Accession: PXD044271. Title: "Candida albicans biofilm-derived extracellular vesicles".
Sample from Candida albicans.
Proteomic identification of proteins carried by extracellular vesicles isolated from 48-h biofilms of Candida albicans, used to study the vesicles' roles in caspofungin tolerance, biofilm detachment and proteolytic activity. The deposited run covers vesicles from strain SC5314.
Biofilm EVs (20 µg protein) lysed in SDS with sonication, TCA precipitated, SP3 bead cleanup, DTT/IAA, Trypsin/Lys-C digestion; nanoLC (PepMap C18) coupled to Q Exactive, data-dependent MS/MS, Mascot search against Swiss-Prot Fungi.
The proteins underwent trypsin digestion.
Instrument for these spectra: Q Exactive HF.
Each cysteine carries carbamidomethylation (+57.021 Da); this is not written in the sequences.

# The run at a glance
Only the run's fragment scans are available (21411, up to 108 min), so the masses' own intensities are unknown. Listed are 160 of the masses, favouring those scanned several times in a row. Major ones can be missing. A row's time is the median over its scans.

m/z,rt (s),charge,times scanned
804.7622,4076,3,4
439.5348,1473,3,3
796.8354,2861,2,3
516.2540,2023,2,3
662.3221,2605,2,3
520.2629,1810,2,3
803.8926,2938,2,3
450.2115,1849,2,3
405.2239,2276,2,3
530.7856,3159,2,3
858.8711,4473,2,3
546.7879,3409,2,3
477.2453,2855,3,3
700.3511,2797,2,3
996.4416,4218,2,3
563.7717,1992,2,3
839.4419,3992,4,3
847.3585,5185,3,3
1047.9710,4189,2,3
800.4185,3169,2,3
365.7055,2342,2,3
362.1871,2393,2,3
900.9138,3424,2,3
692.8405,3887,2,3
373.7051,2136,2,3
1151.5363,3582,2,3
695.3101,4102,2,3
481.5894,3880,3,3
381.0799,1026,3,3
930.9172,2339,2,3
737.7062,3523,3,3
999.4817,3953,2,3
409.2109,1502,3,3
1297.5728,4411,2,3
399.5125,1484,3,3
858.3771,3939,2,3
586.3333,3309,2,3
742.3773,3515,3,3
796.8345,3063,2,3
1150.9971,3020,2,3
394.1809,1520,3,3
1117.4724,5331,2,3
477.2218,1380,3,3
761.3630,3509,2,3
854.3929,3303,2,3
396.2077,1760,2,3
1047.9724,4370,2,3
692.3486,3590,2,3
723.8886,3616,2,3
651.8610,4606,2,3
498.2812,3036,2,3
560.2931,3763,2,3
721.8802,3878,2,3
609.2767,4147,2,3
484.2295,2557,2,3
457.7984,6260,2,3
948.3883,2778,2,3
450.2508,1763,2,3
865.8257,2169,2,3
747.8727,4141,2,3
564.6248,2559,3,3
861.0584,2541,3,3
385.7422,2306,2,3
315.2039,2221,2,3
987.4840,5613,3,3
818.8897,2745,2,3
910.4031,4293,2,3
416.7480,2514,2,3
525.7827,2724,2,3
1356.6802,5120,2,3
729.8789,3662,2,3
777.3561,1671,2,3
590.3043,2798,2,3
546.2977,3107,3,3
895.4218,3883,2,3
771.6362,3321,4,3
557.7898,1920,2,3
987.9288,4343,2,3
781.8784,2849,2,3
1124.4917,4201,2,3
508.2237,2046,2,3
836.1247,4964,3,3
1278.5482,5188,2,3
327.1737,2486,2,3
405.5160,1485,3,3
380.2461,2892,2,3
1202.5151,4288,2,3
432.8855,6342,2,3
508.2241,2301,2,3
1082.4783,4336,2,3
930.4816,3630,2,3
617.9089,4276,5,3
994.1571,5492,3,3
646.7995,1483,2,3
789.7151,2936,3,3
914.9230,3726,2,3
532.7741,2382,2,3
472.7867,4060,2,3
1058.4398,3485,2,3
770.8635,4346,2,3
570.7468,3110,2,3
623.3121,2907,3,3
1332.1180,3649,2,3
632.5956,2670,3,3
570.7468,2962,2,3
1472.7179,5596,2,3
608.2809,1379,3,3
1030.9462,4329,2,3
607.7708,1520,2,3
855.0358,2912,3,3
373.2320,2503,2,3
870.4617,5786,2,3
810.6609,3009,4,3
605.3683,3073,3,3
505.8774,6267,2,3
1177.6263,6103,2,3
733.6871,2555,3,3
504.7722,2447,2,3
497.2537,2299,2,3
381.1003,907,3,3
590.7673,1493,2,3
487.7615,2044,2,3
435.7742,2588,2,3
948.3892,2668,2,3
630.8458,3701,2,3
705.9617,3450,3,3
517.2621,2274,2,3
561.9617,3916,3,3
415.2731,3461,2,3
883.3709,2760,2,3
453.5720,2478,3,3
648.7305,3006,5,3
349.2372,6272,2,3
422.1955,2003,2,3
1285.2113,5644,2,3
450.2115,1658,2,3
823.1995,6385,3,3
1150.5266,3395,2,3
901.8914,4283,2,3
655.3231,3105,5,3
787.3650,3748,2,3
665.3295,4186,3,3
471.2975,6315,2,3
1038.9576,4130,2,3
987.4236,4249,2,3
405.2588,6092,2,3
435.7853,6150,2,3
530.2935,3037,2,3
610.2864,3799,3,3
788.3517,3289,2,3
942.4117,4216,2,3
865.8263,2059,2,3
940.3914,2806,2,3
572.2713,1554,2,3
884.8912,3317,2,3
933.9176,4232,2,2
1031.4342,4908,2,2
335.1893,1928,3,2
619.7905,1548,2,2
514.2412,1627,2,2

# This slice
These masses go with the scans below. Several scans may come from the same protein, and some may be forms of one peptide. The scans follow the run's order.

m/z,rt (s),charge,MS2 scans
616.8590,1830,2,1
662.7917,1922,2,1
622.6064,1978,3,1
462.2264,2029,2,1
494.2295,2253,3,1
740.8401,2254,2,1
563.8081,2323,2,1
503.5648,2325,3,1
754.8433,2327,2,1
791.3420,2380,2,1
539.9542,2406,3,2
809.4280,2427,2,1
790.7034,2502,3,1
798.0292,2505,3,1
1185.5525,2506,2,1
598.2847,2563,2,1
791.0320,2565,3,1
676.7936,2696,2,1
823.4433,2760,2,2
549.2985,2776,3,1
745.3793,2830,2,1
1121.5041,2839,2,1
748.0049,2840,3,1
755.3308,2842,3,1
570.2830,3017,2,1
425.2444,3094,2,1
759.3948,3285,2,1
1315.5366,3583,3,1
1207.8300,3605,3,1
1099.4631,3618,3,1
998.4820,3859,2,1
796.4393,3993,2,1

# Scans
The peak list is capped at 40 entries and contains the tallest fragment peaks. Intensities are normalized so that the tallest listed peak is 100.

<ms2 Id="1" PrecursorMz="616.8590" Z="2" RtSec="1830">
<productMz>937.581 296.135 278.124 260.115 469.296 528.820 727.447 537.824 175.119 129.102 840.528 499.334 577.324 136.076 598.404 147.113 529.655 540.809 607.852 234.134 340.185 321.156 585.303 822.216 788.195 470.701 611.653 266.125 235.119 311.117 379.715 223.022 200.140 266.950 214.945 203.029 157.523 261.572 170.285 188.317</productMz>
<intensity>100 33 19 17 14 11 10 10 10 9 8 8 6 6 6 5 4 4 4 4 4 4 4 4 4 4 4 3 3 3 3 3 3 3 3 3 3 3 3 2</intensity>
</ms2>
Call: ASHPIEVPVKR
How sure: 99%
Identified fragments:
m/z 175.119: y(1)
m/z 235.119: internal HP
m/z 278.124: b(3)-18
m/z 296.135: b(3)
m/z 340.185: internal PIE
m/z 469.296: y(8)^2
m/z 499.334: y(4)
m/z 528.820: y(9)-18^2
m/z 537.824: y(9)^2
m/z 598.404: y(5)
m/z 607.852: precursor-18^2
m/z 727.447: y(6)
m/z 840.528: y(7)
m/z 937.581: y(8)

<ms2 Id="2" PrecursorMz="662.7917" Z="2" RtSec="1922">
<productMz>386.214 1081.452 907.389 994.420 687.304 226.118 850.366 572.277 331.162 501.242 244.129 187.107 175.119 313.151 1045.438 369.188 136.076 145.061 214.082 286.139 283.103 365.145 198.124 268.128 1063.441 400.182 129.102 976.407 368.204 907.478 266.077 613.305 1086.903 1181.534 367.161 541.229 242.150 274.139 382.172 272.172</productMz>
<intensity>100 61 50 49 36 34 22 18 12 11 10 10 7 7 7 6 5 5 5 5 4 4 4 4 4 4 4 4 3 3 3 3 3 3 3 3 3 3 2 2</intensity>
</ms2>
Call: GSVSSGYDADPNR
How sure: 99%
Identified fragments:
m/z 136.076: Imm-Y
m/z 145.061: b(2)
m/z 175.119: y(1)
m/z 187.107: internal SV
m/z 226.118: b(3)-18
m/z 244.129: b(3)
m/z 274.139: internal SVS
m/z 313.151: b(4)-18
m/z 331.162: b(4)
m/z 368.204: y(3)-18
m/z 369.188: y(3)-17
m/z 386.214: y(3)
m/z 400.182: b(5)-18
m/z 501.242: y(4)
m/z 541.229: y(10)^2
m/z 572.277: y(5)
m/z 687.304: y(6)
m/z 850.366: y(7)
m/z 907.389: y(8)
m/z 976.407: y(9)-18
m/z 994.420: y(9)
m/z 1063.441: y(10)-18
m/z 1081.452: y(10)

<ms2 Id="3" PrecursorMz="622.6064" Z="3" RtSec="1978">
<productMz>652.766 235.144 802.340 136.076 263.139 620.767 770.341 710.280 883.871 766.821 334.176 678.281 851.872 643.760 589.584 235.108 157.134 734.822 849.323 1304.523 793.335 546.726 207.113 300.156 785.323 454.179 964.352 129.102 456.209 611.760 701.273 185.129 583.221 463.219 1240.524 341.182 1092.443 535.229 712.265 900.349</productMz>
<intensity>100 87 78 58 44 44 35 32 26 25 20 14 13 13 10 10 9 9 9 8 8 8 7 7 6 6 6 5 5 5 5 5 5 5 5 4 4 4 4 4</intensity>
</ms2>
Call: VYAIDPDKDHEECM[+15.9949]K
How sure: 99%
Identified fragments:
m/z 129.102: y(1)-18
m/z 136.076: Imm-Y
m/z 157.134: internal AI-28
m/z 185.129: internal AI
m/z 207.113: internal YA-28
m/z 235.108: internal YA
m/z 235.144: a(2)
m/z 263.139: b(2)
m/z 300.156: internal AID
m/z 334.176: b(3)
m/z 341.182: internal PDK
m/z 454.179: y(3)
m/z 456.209: internal DPDK
m/z 463.219: internal YAID
m/z 535.229: y(13)^3
m/z 546.726: y(8)^2
m/z 583.221: y(4)
m/z 589.584: y(14)^3
m/z 620.767: y(10)-64^2
m/z 643.760: y(10)-18^2
m/z 652.766: y(10)^2
m/z 678.281: y(11)-64^2
m/z 701.273: y(11)-18^2
m/z 710.280: y(11)^2
m/z 712.265: y(5)
m/z 734.822: y(12)-64^2
m/z 766.821: y(12)^2
m/z 770.341: y(13)-64^2
m/z 785.323: y(6)-64
m/z 793.335: y(13)-18^2
m/z 802.340: y(13)^2
m/z 849.323: y(6)
m/z 851.872: y(14)-64^2
m/z 883.871: y(14)^2
m/z 900.349: y(7)-64
m/z 964.352: y(7)
m/z 1092.443: y(8)
m/z 1240.524: y(10)-64
m/z 1304.523: y(10)

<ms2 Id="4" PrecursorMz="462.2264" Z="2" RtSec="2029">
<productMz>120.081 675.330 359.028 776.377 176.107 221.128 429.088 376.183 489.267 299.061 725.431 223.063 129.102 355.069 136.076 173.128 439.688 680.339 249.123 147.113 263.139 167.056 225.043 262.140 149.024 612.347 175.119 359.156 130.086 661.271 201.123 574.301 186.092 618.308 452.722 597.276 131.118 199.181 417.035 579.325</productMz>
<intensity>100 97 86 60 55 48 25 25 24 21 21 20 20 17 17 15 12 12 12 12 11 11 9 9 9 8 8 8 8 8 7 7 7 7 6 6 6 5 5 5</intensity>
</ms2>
Call: FTGELNDK
How sure: 99%
Identified fragments:
m/z 120.081: Imm-F
m/z 129.102: y(1)-18
m/z 130.086: y(1)-17
m/z 147.113: y(1)
m/z 221.128: a(2)
m/z 249.123: b(2)
m/z 262.140: y(2)
m/z 359.156: y(3)-17
m/z 376.183: y(3)
m/z 489.267: y(4)
m/z 618.308: y(5)
m/z 675.330: y(6)
m/z 776.377: y(7)

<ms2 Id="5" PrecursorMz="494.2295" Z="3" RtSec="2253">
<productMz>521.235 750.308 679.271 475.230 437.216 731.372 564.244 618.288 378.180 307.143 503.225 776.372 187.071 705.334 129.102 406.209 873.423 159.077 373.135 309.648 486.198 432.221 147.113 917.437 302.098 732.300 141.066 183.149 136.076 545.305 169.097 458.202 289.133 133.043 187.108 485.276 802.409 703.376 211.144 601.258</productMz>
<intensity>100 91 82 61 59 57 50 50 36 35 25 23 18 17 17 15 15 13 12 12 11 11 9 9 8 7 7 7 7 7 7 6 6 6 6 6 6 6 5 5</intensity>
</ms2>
Call: KYNDPLADADACK
How sure: 99%
Identified fragments:
m/z 129.102: y(1)-18
m/z 133.043: Imm-C(cam)
m/z 136.076: Imm-Y
m/z 147.113: y(1)
m/z 159.077: internal AD-28
m/z 183.149: internal PL-28
m/z 187.071: internal AD
m/z 211.144: internal PL
m/z 289.133: y(2)-18
m/z 302.098: internal DAD
m/z 307.143: y(2)
m/z 309.648: b(5)^2
m/z 373.135: internal ADAD
m/z 378.180: y(3)
m/z 406.209: b(3)
m/z 503.225: b(4)-18
m/z 521.235: b(4)
m/z 564.244: y(5)
m/z 601.258: b(5)-17
m/z 618.288: b(5)
m/z 679.271: y(6)
m/z 703.376: a(6)
m/z 731.372: b(6)
m/z 732.300: y(7)-18
m/z 750.308: y(7)
m/z 802.409: b(7)
m/z 917.437: b(8)

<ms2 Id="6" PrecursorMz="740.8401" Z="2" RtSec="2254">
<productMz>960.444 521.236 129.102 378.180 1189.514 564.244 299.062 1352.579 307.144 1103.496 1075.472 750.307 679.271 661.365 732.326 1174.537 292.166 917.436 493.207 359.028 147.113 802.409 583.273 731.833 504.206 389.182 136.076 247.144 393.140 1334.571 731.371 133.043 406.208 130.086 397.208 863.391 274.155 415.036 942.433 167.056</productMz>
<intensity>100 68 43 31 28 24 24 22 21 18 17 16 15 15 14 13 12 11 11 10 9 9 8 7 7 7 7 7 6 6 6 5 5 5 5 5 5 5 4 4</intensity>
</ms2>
Same neutral mass as scan 5, at another charge and at about the same time. Recurring here: scan 5's b(7), b(8), y(1), y(2), y(3), y(5), y(6) and y(7).
Call: KYNDPLADADACK
How sure: 99%
Identified fragments:
m/z 129.102: y(1)-18
m/z 130.086: y(1)-17
m/z 133.043: Imm-C(cam)
m/z 136.076: Imm-Y
m/z 147.113: y(1)
m/z 274.155: b(2)-18
m/z 292.166: b(2)
m/z 307.144: y(2)
m/z 378.180: y(3)
m/z 389.182: b(3)-17
m/z 393.140: internal YND
m/z 397.208: internal DPLA
m/z 406.208: b(3)
m/z 493.207: y(4)
m/z 504.206: b(4)-17
m/z 521.236: b(4)
m/z 564.244: y(5)
m/z 583.273: internal PLADAD
m/z 679.271: y(6)
m/z 731.371: b(6)
m/z 731.833: precursor-18^2
m/z 732.326: precursor-17^2
m/z 750.307: y(7)
m/z 802.409: b(7)
m/z 863.391: y(8)
m/z 917.436: b(8)
m/z 942.433: y(9)-18
m/z 960.444: y(9)
m/z 1075.472: y(10)
m/z 1103.496: b(10)
m/z 1174.537: b(11)
m/z 1189.514: y(11)
m/z 1334.571: b(12)
m/z 1352.579: y(12)

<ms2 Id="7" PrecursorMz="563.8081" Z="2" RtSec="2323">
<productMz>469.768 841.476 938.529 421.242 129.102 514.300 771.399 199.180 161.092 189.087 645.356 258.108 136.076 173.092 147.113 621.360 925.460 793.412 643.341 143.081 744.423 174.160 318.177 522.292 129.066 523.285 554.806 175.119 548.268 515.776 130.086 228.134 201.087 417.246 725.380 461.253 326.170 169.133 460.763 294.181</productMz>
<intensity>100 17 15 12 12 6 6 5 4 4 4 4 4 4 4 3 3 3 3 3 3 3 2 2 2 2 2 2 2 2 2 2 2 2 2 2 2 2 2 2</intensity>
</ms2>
Call: STPPVEVVGNK
How sure: 99%
Identified fragments:
m/z 129.102: y(1)-18
m/z 130.086: y(1)-17
m/z 147.113: y(1)
m/z 161.092: a(2)
m/z 189.087: b(2)
m/z 294.181: internal PPV
m/z 318.177: y(3)
m/z 326.170: internal PVE
m/z 417.246: y(4)
m/z 421.242: y(8)^2
m/z 460.763: y(9)-18^2
m/z 461.253: y(9)-17^2
m/z 469.768: y(9)^2
m/z 522.292: internal PPVEV
m/z 554.806: precursor-18^2
m/z 621.360: internal PPVEVV
m/z 645.356: y(6)
m/z 744.423: y(7)
m/z 841.476: y(8)
m/z 938.529: y(9)

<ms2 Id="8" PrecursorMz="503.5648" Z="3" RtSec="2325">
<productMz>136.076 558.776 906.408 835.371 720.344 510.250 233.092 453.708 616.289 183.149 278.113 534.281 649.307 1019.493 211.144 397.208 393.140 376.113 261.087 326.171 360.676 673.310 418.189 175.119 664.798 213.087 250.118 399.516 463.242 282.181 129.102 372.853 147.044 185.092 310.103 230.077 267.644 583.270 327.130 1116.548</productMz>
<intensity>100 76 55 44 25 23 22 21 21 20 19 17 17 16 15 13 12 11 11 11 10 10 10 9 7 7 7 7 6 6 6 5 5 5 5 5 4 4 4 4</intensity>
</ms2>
Call: YNDPLADADACKR
How sure: 99%
Identified fragments:
m/z 136.076: Imm-Y
m/z 175.119: y(1)
m/z 183.149: internal PL-28
m/z 185.092: internal DP-28
m/z 211.144: internal PL
m/z 213.087: internal DP
m/z 230.077: internal ND
m/z 250.118: a(2)
m/z 261.087: b(2)-17
m/z 267.644: y(4)^2
m/z 278.113: b(2)
m/z 282.181: internal PLA
m/z 326.171: internal DPL
m/z 327.130: internal NDP
m/z 360.676: y(6)^2
m/z 372.853: y(10)^3
m/z 376.113: b(3)-17
m/z 393.140: b(3)
m/z 397.208: internal DPLA
m/z 418.189: y(7)^2
m/z 453.708: y(8)^2
m/z 463.242: y(3)
m/z 510.250: y(9)^2
m/z 534.281: y(4)
m/z 558.776: y(10)^2
m/z 583.270: internal PLADAD
m/z 616.289: y(11)^2
m/z 649.307: y(5)
m/z 664.798: y(12)-17^2
m/z 673.310: y(12)^2
m/z 720.344: y(6)
m/z 835.371: y(7)
m/z 906.408: y(8)
m/z 1019.493: y(9)
m/z 1116.548: y(10)

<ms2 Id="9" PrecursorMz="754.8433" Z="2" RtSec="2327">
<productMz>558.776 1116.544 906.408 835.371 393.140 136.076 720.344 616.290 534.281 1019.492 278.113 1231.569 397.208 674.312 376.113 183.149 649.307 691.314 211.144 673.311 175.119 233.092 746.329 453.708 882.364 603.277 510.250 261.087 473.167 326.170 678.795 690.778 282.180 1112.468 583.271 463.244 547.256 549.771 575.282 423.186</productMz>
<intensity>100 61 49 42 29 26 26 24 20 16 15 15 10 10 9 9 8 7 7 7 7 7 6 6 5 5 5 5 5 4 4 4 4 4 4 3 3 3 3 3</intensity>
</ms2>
The same neutral mass as scan 8, in a different charge state and at about the same time. The peaks in common include scan 8's y(8), y(8)^2, y(9), y(9)^2, y(10), y(10)^2, y(11)^2 and y(12)^2.
Call: YNDPLADADACKR
How sure: 99%
Identified fragments:
m/z 136.076: Imm-Y
m/z 175.119: y(1)
m/z 183.149: internal PL-28
m/z 211.144: internal PL
m/z 261.087: b(2)-17
m/z 278.113: b(2)
m/z 282.180: internal PLA
m/z 326.170: internal DPL
m/z 376.113: b(3)-17
m/z 393.140: b(3)
m/z 397.208: internal DPLA
m/z 453.708: y(8)^2
m/z 463.244: y(3)
m/z 473.167: b(4)-17
m/z 510.250: y(9)^2
m/z 534.281: y(4)
m/z 549.771: y(10)-18^2
m/z 558.776: y(10)^2
m/z 575.282: a(5)
m/z 583.271: internal PLADAD
m/z 603.277: b(5)
m/z 616.290: y(11)^2
m/z 649.307: y(5)
m/z 673.311: y(12)^2
m/z 674.312: b(6)
m/z 720.344: y(6)
m/z 746.329: precursor-17^2
m/z 835.371: y(7)
m/z 906.408: y(8)
m/z 1019.492: y(9)
m/z 1116.544: y(10)
m/z 1231.569: y(11)

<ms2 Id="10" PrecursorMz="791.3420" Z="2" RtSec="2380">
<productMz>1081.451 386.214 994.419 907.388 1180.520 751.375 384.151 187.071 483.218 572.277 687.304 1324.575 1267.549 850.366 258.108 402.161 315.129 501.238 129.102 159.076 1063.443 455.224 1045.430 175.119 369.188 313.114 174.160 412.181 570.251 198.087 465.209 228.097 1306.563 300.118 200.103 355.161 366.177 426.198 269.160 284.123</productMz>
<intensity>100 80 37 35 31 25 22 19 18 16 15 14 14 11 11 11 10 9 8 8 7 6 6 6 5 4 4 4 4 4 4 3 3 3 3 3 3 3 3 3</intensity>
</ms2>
Relative to scan 2, this peptide measures about 257.10 Da heavier. The peaks in common include scan 2's y(1), y(3), y(5), y(6), y(7), y(8) and y(9). Shifted by that mass: that scan's b(2) to 402.161 (b(5) here).
Call: DAAGSVSSGYDADPNR
How sure: 99%
Identified fragments:
m/z 159.076: a(2)
m/z 175.119: y(1)
m/z 187.071: b(2)
m/z 200.103: internal AAG
m/z 258.108: b(3)
m/z 284.123: internal ADP
m/z 315.129: b(4)
m/z 369.188: y(3)-17
m/z 384.151: b(5)-18
m/z 386.214: y(3)
m/z 402.161: b(5)
m/z 483.218: b(6)-18
m/z 570.251: b(7)-18
m/z 572.277: y(5)
m/z 687.304: y(6)
m/z 850.366: y(7)
m/z 907.388: y(8)
m/z 994.419: y(9)
m/z 1180.520: y(11)
m/z 1267.549: y(12)
m/z 1306.563: y(13)-18
m/z 1324.575: y(13)

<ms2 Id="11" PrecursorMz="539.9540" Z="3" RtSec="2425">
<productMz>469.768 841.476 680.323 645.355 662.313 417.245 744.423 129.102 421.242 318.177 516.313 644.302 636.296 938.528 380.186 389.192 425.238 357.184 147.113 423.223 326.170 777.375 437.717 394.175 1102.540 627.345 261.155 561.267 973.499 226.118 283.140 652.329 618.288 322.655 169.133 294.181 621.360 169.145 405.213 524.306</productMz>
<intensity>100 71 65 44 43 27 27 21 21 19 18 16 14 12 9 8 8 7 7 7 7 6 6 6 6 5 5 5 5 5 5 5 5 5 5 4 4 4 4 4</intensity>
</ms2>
Against scan 7, this peptide measures about 491.24 Da heavier. Recurring here: that scan's y(3), y(4), y(6), y(7), y(8), y(8)^2, y(9) and y(9)^2. Moved by the same mass: scan 7's b(2) to 680.323 (b(6) here).
Call: KFESSTPPVEVVGNK
How sure: 99%
Identified fragments:
m/z 129.102: y(1)-18
m/z 147.113: y(1)
m/z 261.155: y(2)
m/z 294.181: internal PPV
m/z 318.177: y(3)
m/z 326.170: internal PVE
m/z 380.186: b(7)-18^2
m/z 389.192: b(7)^2
m/z 405.213: b(3)
m/z 417.245: y(4)
m/z 421.242: y(8)^2
m/z 423.223: internal PPVE
m/z 425.238: internal PVEV
m/z 437.717: b(8)^2
m/z 469.768: y(9)^2
m/z 516.313: y(5)
m/z 524.306: internal PVEVV
m/z 561.267: b(5)-18
m/z 621.360: internal PPVEVV
m/z 627.345: y(6)-18
m/z 645.355: y(6)
m/z 652.329: a(6)
m/z 662.313: b(6)-18
m/z 680.323: b(6)
m/z 744.423: y(7)
m/z 777.375: b(7)
m/z 841.476: y(8)
m/z 938.528: y(9)
m/z 973.499: b(9)
m/z 1102.540: b(10)

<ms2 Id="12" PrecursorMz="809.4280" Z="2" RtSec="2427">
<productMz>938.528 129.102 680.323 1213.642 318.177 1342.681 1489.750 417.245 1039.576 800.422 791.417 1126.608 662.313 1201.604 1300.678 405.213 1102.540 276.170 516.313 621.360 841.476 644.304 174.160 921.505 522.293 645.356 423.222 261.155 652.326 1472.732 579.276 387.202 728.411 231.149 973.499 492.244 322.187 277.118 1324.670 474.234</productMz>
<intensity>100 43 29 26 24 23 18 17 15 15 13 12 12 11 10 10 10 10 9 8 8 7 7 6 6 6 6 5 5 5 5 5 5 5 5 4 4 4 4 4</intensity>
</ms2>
The same neutral mass as scan 11, at another charge and at about the same time. Recurring here: that scan's b(10), y(2), y(3), y(4), y(5), y(6), y(8) and y(9).
Call: KFESSTPPVEVVGNK
How sure: 99%
Identified fragments:
m/z 129.102: y(1)-18
m/z 261.155: y(2)
m/z 276.170: b(2)
m/z 277.118: internal FE
m/z 318.177: y(3)
m/z 387.202: b(3)-18
m/z 405.213: b(3)
m/z 417.245: y(4)
m/z 423.222: internal PPVE
m/z 474.234: b(4)-18
m/z 492.244: b(4)
m/z 516.313: y(5)
m/z 522.293: internal PPVEV
m/z 579.276: b(5)
m/z 621.360: internal PPVEVV
m/z 645.356: y(6)
m/z 652.326: a(6)
m/z 662.313: b(6)-18
m/z 680.323: b(6)
m/z 800.422: precursor-18^2
m/z 841.476: y(8)
m/z 921.505: y(9)-17
m/z 938.528: y(9)
m/z 973.499: b(9)
m/z 1039.576: y(10)
m/z 1102.540: b(10)
m/z 1126.608: y(11)
m/z 1201.604: b(11)
m/z 1213.642: y(12)
m/z 1300.678: b(12)
m/z 1324.670: y(13)-18
m/z 1342.681: y(13)
m/z 1472.732: y(14)-17
m/z 1489.750: y(14)

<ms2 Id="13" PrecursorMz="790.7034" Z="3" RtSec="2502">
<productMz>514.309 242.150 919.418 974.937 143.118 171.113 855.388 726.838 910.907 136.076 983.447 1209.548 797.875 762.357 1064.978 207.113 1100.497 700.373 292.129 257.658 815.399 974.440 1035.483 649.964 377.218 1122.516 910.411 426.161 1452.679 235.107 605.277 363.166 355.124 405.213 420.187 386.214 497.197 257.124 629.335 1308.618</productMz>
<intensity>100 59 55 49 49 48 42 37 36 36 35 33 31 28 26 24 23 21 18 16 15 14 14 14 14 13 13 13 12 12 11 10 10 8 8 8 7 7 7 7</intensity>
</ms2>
Call: GIAYQQDAAGSVSSGYDADPNRK
How sure: 99%
Identified fragments:
m/z 136.076: Imm-Y
m/z 143.118: a(2)
m/z 171.113: b(2)
m/z 207.113: internal AY-28
m/z 235.107: internal AY
m/z 242.150: b(3)
m/z 257.124: internal QQ
m/z 257.658: y(4)^2
m/z 292.129: internal YQ
m/z 363.166: internal AYQ
m/z 377.218: a(4)
m/z 405.213: b(4)
m/z 420.187: internal YQQ
m/z 514.309: y(4)
m/z 605.277: y(11)^2
m/z 629.335: y(5)
m/z 700.373: y(6)
m/z 726.838: y(14)^2
m/z 762.357: y(15)^2
m/z 797.875: y(16)^2
m/z 815.399: y(7)
m/z 855.388: y(17)^2
m/z 910.411: y(18)-18^2
m/z 910.907: y(18)-17^2
m/z 919.418: y(18)^2
m/z 974.440: y(19)-18^2
m/z 974.937: y(19)-17^2
m/z 983.447: y(19)^2
m/z 1035.483: y(9)
m/z 1064.978: y(20)^2
m/z 1100.497: y(21)^2
m/z 1122.516: y(10)
m/z 1209.548: y(11)
m/z 1308.618: y(12)
m/z 1452.679: y(14)

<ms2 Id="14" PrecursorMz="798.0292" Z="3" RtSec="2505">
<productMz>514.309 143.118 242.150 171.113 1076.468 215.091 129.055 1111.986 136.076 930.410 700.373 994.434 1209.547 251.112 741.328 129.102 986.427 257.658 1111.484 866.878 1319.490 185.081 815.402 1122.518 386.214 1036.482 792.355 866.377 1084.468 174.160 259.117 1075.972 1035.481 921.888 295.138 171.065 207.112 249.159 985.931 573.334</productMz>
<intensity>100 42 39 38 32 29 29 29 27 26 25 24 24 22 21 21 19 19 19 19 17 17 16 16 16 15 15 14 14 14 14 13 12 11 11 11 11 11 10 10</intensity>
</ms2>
Relative to scan 13, the neutral mass is about 21.98 Da heavier. The peaks in common include that scan's b(3), y(4), y(4)^2, y(6), y(7), y(9), y(10) and y(11). Shifted by that mass, divided by the ion's charge: that scan's y(17)^2 to 866.377, y(18)^2 to 930.410, y(19)^2 to 994.434, y(20)^2 to 1075.972, y(21)^2 to 1111.484.
Call: GIAYQQDAAGSVSSGYDADPNRK + a sodium ion in place of a proton (+21.982 Da) (site open)
How sure: 90%
Identified fragments:
m/z 129.102: y(1)-18
m/z 136.076: Imm-Y
m/z 143.118: a(2)
m/z 171.113: b(2)
m/z 242.150: b(3)
m/z 257.658: y(4)^2
m/z 514.309: y(4)
m/z 700.373: y(6)
m/z 741.328: y(21)^3
m/z 792.355: precursor-17^3
m/z 815.402: y(7)
m/z 866.377: y(17)^2
m/z 866.878: y(17)^2 iso1
m/z 921.888: y(18)-17^2
m/z 930.410: y(18)^2
m/z 985.931: y(19)-17^2
m/z 986.427: y(19)-17^2 iso1
m/z 994.434: y(19)^2
m/z 1035.481: y(9)
m/z 1036.482: y(9) iso1
m/z 1075.972: y(20)^2
m/z 1076.468: y(20)^2 iso1
m/z 1084.468: b(11)
m/z 1111.484: y(21)^2
m/z 1111.986: y(21)^2 iso1
m/z 1122.518: y(10)
m/z 1209.547: y(11)

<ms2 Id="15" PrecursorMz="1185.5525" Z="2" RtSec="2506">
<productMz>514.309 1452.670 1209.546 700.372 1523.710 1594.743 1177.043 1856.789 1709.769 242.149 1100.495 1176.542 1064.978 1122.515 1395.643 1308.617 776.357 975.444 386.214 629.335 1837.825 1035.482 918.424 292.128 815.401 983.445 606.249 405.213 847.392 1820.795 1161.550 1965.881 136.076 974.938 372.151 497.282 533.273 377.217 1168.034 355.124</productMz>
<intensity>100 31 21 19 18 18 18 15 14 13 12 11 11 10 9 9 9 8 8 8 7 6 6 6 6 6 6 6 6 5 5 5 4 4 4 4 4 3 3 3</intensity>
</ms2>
Same neutral mass as scan 13, at another charge and at about the same time. Recurring here: scan 13's y(9), y(10), y(11), y(12), y(14), y(19)^2, y(20)^2 and y(21)^2.
Call: GIAYQQDAAGSVSSGYDADPNRK
How sure: 99%
Identified fragments:
m/z 136.076: Imm-Y
m/z 242.149: b(3)
m/z 292.128: internal YQ
m/z 372.151: internal QQD
m/z 377.217: a(4)
m/z 405.213: b(4)
m/z 497.282: y(4)-17
m/z 514.309: y(4)
m/z 533.273: b(5)
m/z 629.335: y(5)
m/z 700.372: y(6)
m/z 776.357: b(7)
m/z 815.401: y(7)
m/z 847.392: b(8)
m/z 918.424: b(9)
m/z 974.938: y(19)-17^2
m/z 975.444: b(10)
m/z 983.445: y(19)^2
m/z 1035.482: y(9)
m/z 1064.978: y(20)^2
m/z 1100.495: y(21)^2
m/z 1122.515: y(10)
m/z 1161.550: b(12)
m/z 1176.542: precursor-18^2
m/z 1177.043: precursor-17^2
m/z 1209.546: y(11)
m/z 1308.617: y(12)
m/z 1395.643: y(13)
m/z 1452.670: y(14)
m/z 1523.710: y(15)
m/z 1594.743: y(16)
m/z 1709.769: y(17)
m/z 1820.795: y(18)-17
m/z 1837.825: y(18)
m/z 1856.789: b(19)
m/z 1965.881: y(19)

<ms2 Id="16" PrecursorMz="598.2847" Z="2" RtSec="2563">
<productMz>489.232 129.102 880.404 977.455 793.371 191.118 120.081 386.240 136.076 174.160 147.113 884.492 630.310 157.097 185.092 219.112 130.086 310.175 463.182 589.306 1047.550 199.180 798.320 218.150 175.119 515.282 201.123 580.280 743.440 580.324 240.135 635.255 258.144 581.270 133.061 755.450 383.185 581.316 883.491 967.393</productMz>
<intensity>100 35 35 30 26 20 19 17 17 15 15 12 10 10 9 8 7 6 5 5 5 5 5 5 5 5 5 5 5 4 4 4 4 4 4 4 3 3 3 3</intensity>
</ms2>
Call: AFPSYDEPAAK
How sure: 99%
Identified fragments:
m/z 120.081: Imm-F
m/z 129.102: y(1)-18
m/z 130.086: y(1)-17
m/z 136.076: Imm-Y
m/z 147.113: y(1)
m/z 157.097: internal PS-28
m/z 185.092: internal PS
m/z 191.118: a(2)
m/z 201.123: y(2)-17
m/z 218.150: y(2)
m/z 219.112: b(2)
m/z 240.135: internal PAA
m/z 258.144: y(5)^2
m/z 386.240: y(4)
m/z 463.182: internal PSYD
m/z 489.232: y(9)^2
m/z 515.282: y(5)
m/z 630.310: y(6)
m/z 793.371: y(7)
m/z 880.404: y(8)
m/z 977.455: y(9)

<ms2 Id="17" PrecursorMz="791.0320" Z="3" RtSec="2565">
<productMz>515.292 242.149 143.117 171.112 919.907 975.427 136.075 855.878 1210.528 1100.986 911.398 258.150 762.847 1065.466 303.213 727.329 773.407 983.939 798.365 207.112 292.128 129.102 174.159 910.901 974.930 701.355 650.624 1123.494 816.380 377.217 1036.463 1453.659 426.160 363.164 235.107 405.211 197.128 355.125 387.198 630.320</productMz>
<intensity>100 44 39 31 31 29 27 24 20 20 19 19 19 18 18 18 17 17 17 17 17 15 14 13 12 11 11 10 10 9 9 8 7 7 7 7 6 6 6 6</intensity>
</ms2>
Compared with scan 15, this peptide measures about 0.98 Da heavier. Shared peaks include scan 15's b(3) and b(4). Shifted by that mass: that scan's y(4) to 515.292, y(5) to 630.320, y(6) to 701.355, y(7) to 816.380, y(9) to 1036.463.
Call: GIAYQQDAAGSVSSGYDADPN[+0.9840]RK
How sure: 99%
Identified fragments:
m/z 129.102: y(1)-18
m/z 136.075: Imm-Y
m/z 143.117: a(2)
m/z 171.112: b(2)
m/z 207.112: internal AY-28
m/z 235.107: internal AY
m/z 242.149: b(3)
m/z 258.150: y(4)^2
m/z 292.128: internal YQ
m/z 303.213: y(2)
m/z 363.164: internal AYQ
m/z 377.217: a(4)
m/z 387.198: b(4)-18
m/z 405.211: b(4)
m/z 515.292: y(4)
m/z 630.320: y(5)
m/z 701.355: y(6)
m/z 727.329: y(14)^2
m/z 762.847: y(15)^2
m/z 798.365: y(16)^2
m/z 816.380: y(7)
m/z 855.878: y(17)^2
m/z 910.901: y(18)-18^2
m/z 911.398: y(18)-17^2
m/z 919.907: y(18)^2
m/z 974.930: y(19)-18^2
m/z 975.427: y(19)-17^2
m/z 983.939: y(19)^2
m/z 1036.463: y(9)
m/z 1065.466: y(20)^2
m/z 1100.986: y(21)^2
m/z 1123.494: y(10)
m/z 1210.528: y(11)
m/z 1453.659: y(14)

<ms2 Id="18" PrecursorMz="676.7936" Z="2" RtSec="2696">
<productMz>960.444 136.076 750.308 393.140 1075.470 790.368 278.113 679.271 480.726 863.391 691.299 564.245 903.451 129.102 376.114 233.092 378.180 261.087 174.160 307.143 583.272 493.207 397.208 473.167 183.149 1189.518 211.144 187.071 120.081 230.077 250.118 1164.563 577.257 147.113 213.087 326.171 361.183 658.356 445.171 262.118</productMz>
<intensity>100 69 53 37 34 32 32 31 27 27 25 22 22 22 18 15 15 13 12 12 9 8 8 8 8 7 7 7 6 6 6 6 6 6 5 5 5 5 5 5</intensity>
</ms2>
Compared with scan 6, this peptide measures about 128.09 Da lighter. Recurring here: that scan's y(4), y(5), y(6), y(7), y(8), y(9), y(10) and y(11). Shifted by that mass: that scan's b(3) to 278.113 (b(2) here), b(4) to 393.140 (b(3) here).
Call: YNDPLADADACK
How sure: 99%
Identified fragments:
m/z 129.102: y(1)-18
m/z 136.076: Imm-Y
m/z 147.113: y(1)
m/z 183.149: internal PL-28
m/z 187.071: internal AD
m/z 211.144: internal PL
m/z 213.087: internal DP
m/z 230.077: internal ND
m/z 250.118: a(2)
m/z 261.087: b(2)-17
m/z 278.113: b(2)
m/z 307.143: y(2)
m/z 326.171: internal DPL
m/z 376.114: b(3)-17
m/z 378.180: y(3)
m/z 393.140: b(3)
m/z 397.208: internal DPLA
m/z 473.167: b(4)-17
m/z 480.726: y(9)^2
m/z 493.207: y(4)
m/z 564.245: y(5)
m/z 583.272: internal PLADAD
m/z 679.271: y(6)
m/z 750.308: y(7)
m/z 863.391: y(8)
m/z 960.444: y(9)
m/z 1075.470: y(10)
m/z 1189.518: y(11)

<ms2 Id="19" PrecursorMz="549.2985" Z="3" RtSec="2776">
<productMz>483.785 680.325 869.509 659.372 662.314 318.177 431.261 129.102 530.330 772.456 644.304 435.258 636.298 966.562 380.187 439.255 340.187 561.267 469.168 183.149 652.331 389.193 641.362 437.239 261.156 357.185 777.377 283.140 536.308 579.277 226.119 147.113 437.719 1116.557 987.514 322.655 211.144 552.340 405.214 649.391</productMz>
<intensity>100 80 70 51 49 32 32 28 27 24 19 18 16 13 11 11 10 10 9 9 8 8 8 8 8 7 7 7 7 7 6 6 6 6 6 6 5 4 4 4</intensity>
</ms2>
Call: KFESSTPPIEVIGNK
How sure: 99%
Identified fragments:
m/z 129.102: y(1)-18
m/z 147.113: y(1)
m/z 183.149: internal PI-28
m/z 211.144: internal PI
m/z 261.156: y(2)
m/z 318.177: y(3)
m/z 340.187: internal PIE
m/z 380.187: b(7)-18^2
m/z 389.193: b(7)^2
m/z 405.214: b(3)
m/z 431.261: y(4)
m/z 435.258: y(8)^2
m/z 437.239: internal PPIE
m/z 437.719: b(8)^2
m/z 439.255: internal PIEV
m/z 483.785: y(9)^2
m/z 530.330: y(5)
m/z 536.308: internal PPIEV
m/z 552.340: internal PIEVI
m/z 561.267: b(5)-18
m/z 579.277: b(5)
m/z 641.362: y(6)-18
m/z 649.391: internal PPIEVI
m/z 652.331: a(6)
m/z 659.372: y(6)
m/z 662.314: b(6)-18
m/z 680.325: b(6)
m/z 772.456: y(7)
m/z 777.377: b(7)
m/z 869.509: y(8)
m/z 966.562: y(9)
m/z 987.514: b(9)
m/z 1116.557: b(10)

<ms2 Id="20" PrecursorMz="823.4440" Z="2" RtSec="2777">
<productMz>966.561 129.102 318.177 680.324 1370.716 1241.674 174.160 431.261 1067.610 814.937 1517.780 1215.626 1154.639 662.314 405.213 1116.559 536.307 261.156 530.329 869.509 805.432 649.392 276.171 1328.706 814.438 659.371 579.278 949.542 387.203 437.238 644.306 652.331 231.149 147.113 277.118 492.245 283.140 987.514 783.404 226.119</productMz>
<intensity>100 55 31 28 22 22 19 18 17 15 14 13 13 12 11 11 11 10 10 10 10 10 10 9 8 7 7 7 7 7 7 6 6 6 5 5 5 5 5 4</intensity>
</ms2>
Same neutral mass as scan 19, at another charge and at about the same time. Recurring here: scan 19's y(1), y(2), y(3), y(4), y(5), y(6), y(8) and y(9).
Call: KFESSTPPIEVIGNK
How sure: 99%
Identified fragments:
m/z 129.102: y(1)-18
m/z 147.113: y(1)
m/z 261.156: y(2)
m/z 276.171: b(2)
m/z 277.118: internal FE
m/z 318.177: y(3)
m/z 387.203: b(3)-18
m/z 405.213: b(3)
m/z 431.261: y(4)
m/z 437.238: internal PPIE
m/z 492.245: b(4)
m/z 530.329: y(5)
m/z 536.307: internal PPIEV
m/z 579.278: b(5)
m/z 649.392: internal PPIEVI
m/z 652.331: a(6)
m/z 659.371: y(6)
m/z 662.314: b(6)-18
m/z 680.324: b(6)
m/z 814.438: precursor-18^2
m/z 814.937: precursor-17^2
m/z 869.509: y(8)
m/z 949.542: y(9)-17
m/z 966.561: y(9)
m/z 987.514: b(9)
m/z 1067.610: y(10)
m/z 1116.559: b(10)
m/z 1154.639: y(11)
m/z 1215.626: b(11)
m/z 1241.674: y(12)
m/z 1328.706: b(12)
m/z 1370.716: y(13)
m/z 1517.780: y(14)

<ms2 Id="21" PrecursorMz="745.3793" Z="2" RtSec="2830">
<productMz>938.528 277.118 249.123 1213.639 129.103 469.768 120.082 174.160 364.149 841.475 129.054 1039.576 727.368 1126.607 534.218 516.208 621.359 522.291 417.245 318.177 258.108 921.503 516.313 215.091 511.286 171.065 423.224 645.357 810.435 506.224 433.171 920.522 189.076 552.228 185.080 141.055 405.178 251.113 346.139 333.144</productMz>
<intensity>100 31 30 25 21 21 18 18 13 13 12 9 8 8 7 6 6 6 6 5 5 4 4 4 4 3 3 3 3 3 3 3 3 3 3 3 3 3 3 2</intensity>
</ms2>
Compared with scan 11, the neutral mass is about 128.10 Da lighter. Recurring here: that scan's y(3), y(4), y(5), y(6), y(8), y(9) and y(9)^2. Moved by the same mass: scan 11's b(3) to 277.118 (b(2) here), b(6) to 552.228 (b(5) here).
Call: FESSTPPVEVVGNK
How sure: 99%
Identified fragments:
m/z 120.082: Imm-F
m/z 129.103: y(1)-18
m/z 249.123: a(2)
m/z 277.118: b(2)
m/z 318.177: y(3)
m/z 346.139: b(3)-18
m/z 364.149: b(3)
m/z 417.245: y(4)
m/z 423.224: internal PPVE
m/z 433.171: b(4)-18
m/z 469.768: y(9)^2
m/z 511.286: y(10)-18^2
m/z 516.313: y(5)
m/z 522.291: internal PPVEV
m/z 534.218: b(5)-18
m/z 552.228: b(5)
m/z 621.359: internal PPVEVV
m/z 645.357: y(6)
m/z 841.475: y(8)
m/z 920.522: y(9)-18
m/z 921.503: y(9)-17
m/z 938.528: y(9)
m/z 1039.576: y(10)
m/z 1126.607: y(11)
m/z 1213.639: y(12)

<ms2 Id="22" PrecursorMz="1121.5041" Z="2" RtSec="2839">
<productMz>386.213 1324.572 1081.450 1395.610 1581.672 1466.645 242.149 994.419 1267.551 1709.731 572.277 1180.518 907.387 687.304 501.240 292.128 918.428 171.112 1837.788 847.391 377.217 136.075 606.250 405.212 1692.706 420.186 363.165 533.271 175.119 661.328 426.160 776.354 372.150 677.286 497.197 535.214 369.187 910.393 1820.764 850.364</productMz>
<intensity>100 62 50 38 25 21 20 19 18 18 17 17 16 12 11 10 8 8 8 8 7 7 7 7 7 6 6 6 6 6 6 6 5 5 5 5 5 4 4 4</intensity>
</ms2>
Compared with scan 13, the neutral mass is about 128.09 Da lighter. Shared peaks include that scan's b(2), b(3) and b(4). Shifted by that mass: that scan's y(4) to 386.213 (y(3) here), y(5) to 501.240 (y(4) here), y(6) to 572.277 (y(5) here), y(7) to 687.304 (y(6) here), y(9) to 907.387 (y(8) here).
Call: GIAYQQDAAGSVSSGYDADPNR
How sure: 99%
Identified fragments:
m/z 136.075: Imm-Y
m/z 171.112: b(2)
m/z 175.119: y(1)
m/z 242.149: b(3)
m/z 292.128: internal YQ
m/z 363.165: internal AYQ
m/z 369.187: y(3)-17
m/z 372.150: internal QQD
m/z 377.217: a(4)
m/z 386.213: y(3)
m/z 405.212: b(4)
m/z 420.186: internal YQQ
m/z 501.240: y(4)
m/z 533.271: b(5)
m/z 535.214: internal YQQD
m/z 572.277: y(5)
m/z 661.328: b(6)
m/z 687.304: y(6)
m/z 776.354: b(7)
m/z 847.391: b(8)
m/z 850.364: y(7)
m/z 907.387: y(8)
m/z 910.393: y(18)-18^2
m/z 918.428: b(9)
m/z 994.419: y(9)
m/z 1081.450: y(10)
m/z 1180.518: y(11)
m/z 1267.551: y(12)
m/z 1324.572: y(13)
m/z 1395.610: y(14)
m/z 1466.645: y(15)
m/z 1581.672: y(16)
m/z 1692.706: y(17)-17
m/z 1709.731: y(17)
m/z 1820.764: y(18)-17
m/z 1837.788: y(18)

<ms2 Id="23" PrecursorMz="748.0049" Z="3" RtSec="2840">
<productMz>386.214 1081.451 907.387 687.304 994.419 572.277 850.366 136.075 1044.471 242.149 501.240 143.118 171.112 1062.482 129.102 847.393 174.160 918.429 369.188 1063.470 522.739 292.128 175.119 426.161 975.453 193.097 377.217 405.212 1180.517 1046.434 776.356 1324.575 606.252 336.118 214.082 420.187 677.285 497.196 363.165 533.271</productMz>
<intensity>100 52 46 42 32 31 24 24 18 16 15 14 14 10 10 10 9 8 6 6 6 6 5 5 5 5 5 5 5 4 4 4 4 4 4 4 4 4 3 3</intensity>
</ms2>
The same neutral mass as scan 22, at another charge and at about the same time. Shared peaks include scan 22's y(5), y(6), y(7), y(8), y(9), y(10), y(11) and y(13).
Call: GIAYQQDAAGSVSSGYDADPNR
How sure: 99%
Identified fragments:
m/z 136.075: Imm-Y
m/z 143.118: a(2)
m/z 171.112: b(2)
m/z 175.119: y(1)
m/z 242.149: b(3)
m/z 292.128: internal YQ
m/z 336.118: internal GYD
m/z 363.165: internal AYQ
m/z 369.188: y(3)-17
m/z 377.217: a(4)
m/z 386.214: y(3)
m/z 405.212: b(4)
m/z 420.187: internal YQQ
m/z 501.240: y(4)
m/z 533.271: b(5)
m/z 572.277: y(5)
m/z 687.304: y(6)
m/z 776.356: b(7)
m/z 847.393: b(8)
m/z 850.366: y(7)
m/z 907.387: y(8)
m/z 918.429: b(9)
m/z 975.453: b(10)
m/z 994.419: y(9)
m/z 1044.471: b(11)-18
m/z 1062.482: b(11)
m/z 1081.451: y(10)
m/z 1180.517: y(11)
m/z 1324.575: y(13)

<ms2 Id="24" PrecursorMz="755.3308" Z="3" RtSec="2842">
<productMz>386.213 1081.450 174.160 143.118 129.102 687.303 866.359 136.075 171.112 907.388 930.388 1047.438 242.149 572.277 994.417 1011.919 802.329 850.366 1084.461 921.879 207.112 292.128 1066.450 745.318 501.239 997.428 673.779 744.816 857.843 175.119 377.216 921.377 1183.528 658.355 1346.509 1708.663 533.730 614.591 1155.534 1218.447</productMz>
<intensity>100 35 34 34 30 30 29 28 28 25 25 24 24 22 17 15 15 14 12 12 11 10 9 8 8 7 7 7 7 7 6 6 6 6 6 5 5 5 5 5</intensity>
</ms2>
Call: unknown

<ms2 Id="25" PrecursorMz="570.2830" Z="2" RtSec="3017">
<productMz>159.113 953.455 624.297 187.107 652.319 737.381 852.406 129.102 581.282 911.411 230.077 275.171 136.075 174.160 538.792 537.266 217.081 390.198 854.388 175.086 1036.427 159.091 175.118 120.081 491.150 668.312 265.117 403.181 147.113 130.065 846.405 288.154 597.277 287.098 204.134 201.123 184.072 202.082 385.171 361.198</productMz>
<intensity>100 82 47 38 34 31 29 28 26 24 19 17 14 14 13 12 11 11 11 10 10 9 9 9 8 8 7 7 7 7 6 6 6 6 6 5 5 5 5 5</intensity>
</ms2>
Call: SVTDISFDAGK
How sure: 99%
Identified fragments:
m/z 120.081: Imm-F
m/z 129.102: y(1)-18
m/z 147.113: y(1)
m/z 159.113: a(2)
m/z 187.107: b(2)
m/z 201.123: internal VT
m/z 204.134: y(2)
m/z 217.081: internal TD
m/z 275.171: y(3)
m/z 288.154: b(3)
m/z 385.171: b(4)-18
m/z 390.198: y(4)
m/z 403.181: b(4)
m/z 537.266: y(5)
m/z 624.297: y(6)
m/z 737.381: y(7)
m/z 852.406: y(8)
m/z 953.455: y(9)

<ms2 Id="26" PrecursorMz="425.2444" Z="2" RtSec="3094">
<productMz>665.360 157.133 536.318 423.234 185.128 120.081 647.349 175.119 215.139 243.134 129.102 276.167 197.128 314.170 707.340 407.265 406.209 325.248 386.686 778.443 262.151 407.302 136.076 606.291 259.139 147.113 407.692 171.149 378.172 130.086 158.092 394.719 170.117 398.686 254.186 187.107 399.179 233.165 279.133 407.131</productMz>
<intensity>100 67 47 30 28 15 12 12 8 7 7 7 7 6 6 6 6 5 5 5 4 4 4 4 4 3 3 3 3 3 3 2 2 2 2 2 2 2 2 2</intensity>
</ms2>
Call: ALEIFTR
How sure: 99%
Identified fragments:
m/z 120.081: Imm-F
m/z 157.133: a(2)
m/z 158.092: y(1)-17
m/z 175.119: y(1)
m/z 185.128: b(2)
m/z 215.139: internal LE-28
m/z 243.134: internal LE
m/z 259.139: y(2)-17
m/z 276.167: y(2)
m/z 314.170: b(3)
m/z 406.209: y(3)-17
m/z 423.234: y(3)
m/z 536.318: y(4)
m/z 647.349: y(5)-18
m/z 665.360: y(5)
m/z 778.443: y(6)

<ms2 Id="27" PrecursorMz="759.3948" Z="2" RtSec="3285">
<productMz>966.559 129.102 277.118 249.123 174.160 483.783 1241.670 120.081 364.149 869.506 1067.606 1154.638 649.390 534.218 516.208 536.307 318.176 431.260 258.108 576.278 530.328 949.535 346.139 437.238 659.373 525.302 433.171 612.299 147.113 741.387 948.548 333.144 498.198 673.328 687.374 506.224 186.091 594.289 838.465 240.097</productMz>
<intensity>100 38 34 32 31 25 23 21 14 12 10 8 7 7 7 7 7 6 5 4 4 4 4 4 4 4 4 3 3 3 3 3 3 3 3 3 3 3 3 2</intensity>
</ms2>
Against scan 20, this peptide measures about 128.10 Da lighter. The peaks in common include that scan's y(4), y(5), y(6), y(8), y(9), y(10), y(11) and y(12). Moved by the same mass: scan 20's b(3) to 277.118 (b(2) here), b(4) to 364.149 (b(3) here).
Call: FESSTPPIEVIGNK
How sure: 99%
Identified fragments:
m/z 120.081: Imm-F
m/z 129.102: y(1)-18
m/z 147.113: y(1)
m/z 249.123: a(2)
m/z 277.118: b(2)
m/z 318.176: y(3)
m/z 346.139: b(3)-18
m/z 364.149: b(3)
m/z 431.260: y(4)
m/z 433.171: b(4)-18
m/z 437.238: internal PPIE
m/z 483.783: y(9)^2
m/z 525.302: y(10)-18^2
m/z 530.328: y(5)
m/z 534.218: b(5)-18
m/z 536.307: internal PPIEV
m/z 649.390: internal PPIEVI
m/z 659.373: y(6)
m/z 869.506: y(8)
m/z 948.548: y(9)-18
m/z 949.535: y(9)-17
m/z 966.559: y(9)
m/z 1067.606: y(10)
m/z 1154.638: y(11)
m/z 1241.670: y(12)

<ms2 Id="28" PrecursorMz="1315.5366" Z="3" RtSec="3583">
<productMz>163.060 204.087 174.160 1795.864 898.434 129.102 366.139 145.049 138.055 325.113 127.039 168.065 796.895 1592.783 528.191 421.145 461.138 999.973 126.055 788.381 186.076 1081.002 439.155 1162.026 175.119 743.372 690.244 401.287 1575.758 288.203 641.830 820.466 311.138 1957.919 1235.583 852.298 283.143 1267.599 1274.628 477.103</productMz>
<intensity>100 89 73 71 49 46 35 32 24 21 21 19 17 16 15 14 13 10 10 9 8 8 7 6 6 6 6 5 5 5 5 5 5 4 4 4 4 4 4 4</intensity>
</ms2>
Call: FYFSNN[+2350.7926]GSQFLIR with an M+1 precursor
How sure: 90%
Identified fragments:
m/z 138.055: ox HexNAc fragment
m/z 168.065: ox HexNAc-2H2O
m/z 175.119: y(1)
m/z 186.076: ox HexNAc-H2O
m/z 204.087: ox HexNAc
m/z 283.143: a(2)
m/z 288.203: y(2)
m/z 311.138: b(2)
m/z 366.139: ox HexHexNAc
m/z 401.287: y(3)
m/z 528.191: ox Hex2HexNAc
m/z 641.830: y(11)^2
m/z 796.895: Y0^2
m/z 820.466: y(7)
m/z 898.434: Y1^2
m/z 999.973: Y2^2
m/z 1081.002: Y3^2
m/z 1162.026: Y4^2
m/z 1592.783: Y0
m/z 1795.864: Y1

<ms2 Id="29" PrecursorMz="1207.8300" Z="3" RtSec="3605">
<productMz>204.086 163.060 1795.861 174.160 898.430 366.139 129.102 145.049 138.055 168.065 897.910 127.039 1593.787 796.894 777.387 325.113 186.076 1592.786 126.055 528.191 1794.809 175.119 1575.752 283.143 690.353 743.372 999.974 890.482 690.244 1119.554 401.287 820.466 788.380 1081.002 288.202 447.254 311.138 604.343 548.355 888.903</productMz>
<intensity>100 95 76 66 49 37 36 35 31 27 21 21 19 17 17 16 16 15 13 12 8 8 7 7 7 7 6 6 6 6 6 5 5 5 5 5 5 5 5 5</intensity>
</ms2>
Call: FYFSNN[+2026.6870]GSQFLIR with an M+2 precursor
How sure: 90%
Identified fragments:
m/z 138.055: ox HexNAc fragment
m/z 168.065: ox HexNAc-2H2O
m/z 175.119: y(1)
m/z 186.076: ox HexNAc-H2O
m/z 204.086: ox HexNAc
m/z 283.143: a(2)
m/z 288.202: y(2)
m/z 311.138: b(2)
m/z 366.139: ox HexHexNAc
m/z 401.287: y(3)
m/z 528.191: ox Hex2HexNAc
m/z 548.355: y(4)
m/z 796.894: Y0^2
m/z 820.466: y(7)
m/z 898.430: Y1^2
m/z 999.974: Y2^2
m/z 1081.002: Y3^2
m/z 1592.786: Y0
m/z 1593.787: Y0 iso1
m/z 1795.861: Y1

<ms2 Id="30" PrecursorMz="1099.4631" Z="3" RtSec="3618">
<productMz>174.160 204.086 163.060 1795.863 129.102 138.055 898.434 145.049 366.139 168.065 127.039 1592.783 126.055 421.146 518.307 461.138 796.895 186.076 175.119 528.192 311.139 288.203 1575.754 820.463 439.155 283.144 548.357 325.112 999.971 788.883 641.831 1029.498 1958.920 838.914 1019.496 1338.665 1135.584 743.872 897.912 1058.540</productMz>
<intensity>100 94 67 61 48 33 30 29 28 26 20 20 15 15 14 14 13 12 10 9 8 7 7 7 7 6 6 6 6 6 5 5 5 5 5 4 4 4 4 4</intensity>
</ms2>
Call: FYFSNN[+1702.5813]GSQFLIR with an M+1 precursor
How sure: 90%
Identified fragments:
m/z 138.055: ox HexNAc fragment
m/z 168.065: ox HexNAc-2H2O
m/z 175.119: y(1)
m/z 186.076: ox HexNAc-H2O
m/z 204.086: ox HexNAc
m/z 283.144: a(2)
m/z 288.203: y(2)
m/z 311.139: b(2)
m/z 366.139: ox HexHexNAc
m/z 528.192: ox Hex2HexNAc
m/z 548.357: y(4)
m/z 641.831: y(11)^2
m/z 796.895: Y0^2
m/z 820.463: y(7)
m/z 898.434: Y1^2
m/z 999.971: Y2^2
m/z 1135.584: y(10)
m/z 1592.783: Y0
m/z 1795.863: Y1

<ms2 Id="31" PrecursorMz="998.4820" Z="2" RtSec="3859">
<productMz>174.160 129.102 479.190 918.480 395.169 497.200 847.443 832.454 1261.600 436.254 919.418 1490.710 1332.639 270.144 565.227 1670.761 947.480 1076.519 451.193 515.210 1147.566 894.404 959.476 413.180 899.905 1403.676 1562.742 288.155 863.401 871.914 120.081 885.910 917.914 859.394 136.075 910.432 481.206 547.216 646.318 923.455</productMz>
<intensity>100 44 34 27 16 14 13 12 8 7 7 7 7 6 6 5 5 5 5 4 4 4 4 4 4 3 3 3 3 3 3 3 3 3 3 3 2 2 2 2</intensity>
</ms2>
Call: SSLFASAANAEDPEAVAFAK
How sure: 99%
Identified fragments:
m/z 120.081: Imm-F
m/z 129.102: y(1)-18
m/z 270.144: b(3)-18
m/z 288.155: b(3)
m/z 436.254: y(4)
m/z 646.318: b(7)-18
m/z 832.454: y(8)
m/z 947.480: y(9)
m/z 1076.519: y(10)
m/z 1147.566: y(11)
m/z 1261.600: y(12)
m/z 1332.639: y(13)
m/z 1403.676: y(14)
m/z 1490.710: y(15)

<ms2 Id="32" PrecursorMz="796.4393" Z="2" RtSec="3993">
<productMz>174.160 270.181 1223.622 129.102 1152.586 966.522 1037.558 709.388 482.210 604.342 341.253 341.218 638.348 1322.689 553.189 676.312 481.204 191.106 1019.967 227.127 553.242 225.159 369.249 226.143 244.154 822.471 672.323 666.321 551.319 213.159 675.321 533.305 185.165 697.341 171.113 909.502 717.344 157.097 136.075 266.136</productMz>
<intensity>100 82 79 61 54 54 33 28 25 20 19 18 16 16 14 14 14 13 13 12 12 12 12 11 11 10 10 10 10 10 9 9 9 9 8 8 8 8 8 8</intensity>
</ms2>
Call: VGLVADAGSLASSGFIK
How sure: 99%
Identified fragments:
m/z 129.102: a(2)
m/z 157.097: b(2)
m/z 171.113: internal GL
m/z 185.165: internal LV-28
m/z 213.159: internal LV
m/z 270.181: b(3)
m/z 341.218: internal GLVA
m/z 341.253: a(4)
m/z 369.249: b(4)
m/z 533.305: y(5)-18
m/z 551.319: y(5)
m/z 638.348: y(6)
m/z 709.388: y(7)
m/z 822.471: y(8)
m/z 909.502: y(9)
m/z 966.522: y(10)
m/z 1037.558: y(11)
m/z 1152.586: y(12)
m/z 1223.622: y(13)
m/z 1322.689: y(14)

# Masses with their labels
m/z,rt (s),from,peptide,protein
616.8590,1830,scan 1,ASHPIEVPVKR,APE2
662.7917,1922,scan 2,GSVSSGYDADPNR,PHR1
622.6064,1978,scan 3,VYAIDPDKDHEECM[+15.9949]K,PHR1
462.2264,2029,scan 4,FTGELNDK,APE2
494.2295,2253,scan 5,KYNDPLADADACK,PHR1
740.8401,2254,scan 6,KYNDPLADADACK,PHR1
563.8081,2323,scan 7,STPPVEVVGNK,PHR1
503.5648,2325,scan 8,YNDPLADADACKR,PHR1
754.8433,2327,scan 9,YNDPLADADACKR,PHR1
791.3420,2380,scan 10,DAAGSVSSGYDADPNR,PHR1
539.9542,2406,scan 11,KFESSTPPVEVVGNK,PHR1
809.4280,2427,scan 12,KFESSTPPVEVVGNK,PHR1
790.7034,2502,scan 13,GIAYQQDAAGSVSSGYDADPNRK,PHR1
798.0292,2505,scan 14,GIAYQQDAAGSVSSGYDADPNRK + a sodium ion in place of a proton (+21.982 Da) (site open),PHR1
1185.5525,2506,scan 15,GIAYQQDAAGSVSSGYDADPNRK,PHR1
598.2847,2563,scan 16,AFPSYDEPAAK,APE2
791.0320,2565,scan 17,GIAYQQDAAGSVSSGYDADPN[+0.9840]RK,PHR1
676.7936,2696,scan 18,YNDPLADADACK,PHR1
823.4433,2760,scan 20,KFESSTPPIEVIGNK,a variant or close relative of PHR1
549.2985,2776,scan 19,KFESSTPPIEVIGNK,a variant or close relative of PHR1
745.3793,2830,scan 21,FESSTPPVEVVGNK,PHR1
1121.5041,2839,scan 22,GIAYQQDAAGSVSSGYDADPNR,PHR1
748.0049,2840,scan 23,GIAYQQDAAGSVSSGYDADPNR,PHR1
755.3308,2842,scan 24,unknown,-
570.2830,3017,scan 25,SVTDISFDAGK,APE2
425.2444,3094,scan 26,ALEIFTR,APE2
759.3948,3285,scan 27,FESSTPPIEVIGNK,a variant or close relative of PHR1
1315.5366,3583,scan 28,FYFSNN[+2350.7926]GSQFLIR with an M+1 precursor,PHR1
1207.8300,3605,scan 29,FYFSNN[+2026.6870]GSQFLIR with an M+2 precursor,PHR1
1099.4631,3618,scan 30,FYFSNN[+1702.5813]GSQFLIR with an M+1 precursor,PHR1
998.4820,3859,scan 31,SSLFASAANAEDPEAVAFAK,APE2
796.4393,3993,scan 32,VGLVADAGSLASSGFIK,APE2

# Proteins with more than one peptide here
- Scans 1, 4, 16, 25, 26, 31 and 32: 7 peptides of Aminopeptidase 2 (APE2, Q59KZ1). These scans cover residues 130-140, 163-170, 201-211, 426-436, 620-636, 680-686 and 713-732 of its 924 residues.
- Scans 2, 3, 5, 6, 7, 8, 9, 10, 11, 12, 13, 14, 15, 17, 18, 19, 20, 21, 22, 23, 27, 28, 29 and 30: 14 peptides of pH-responsive protein 1 (PHR1, P43076) or of its close relatives.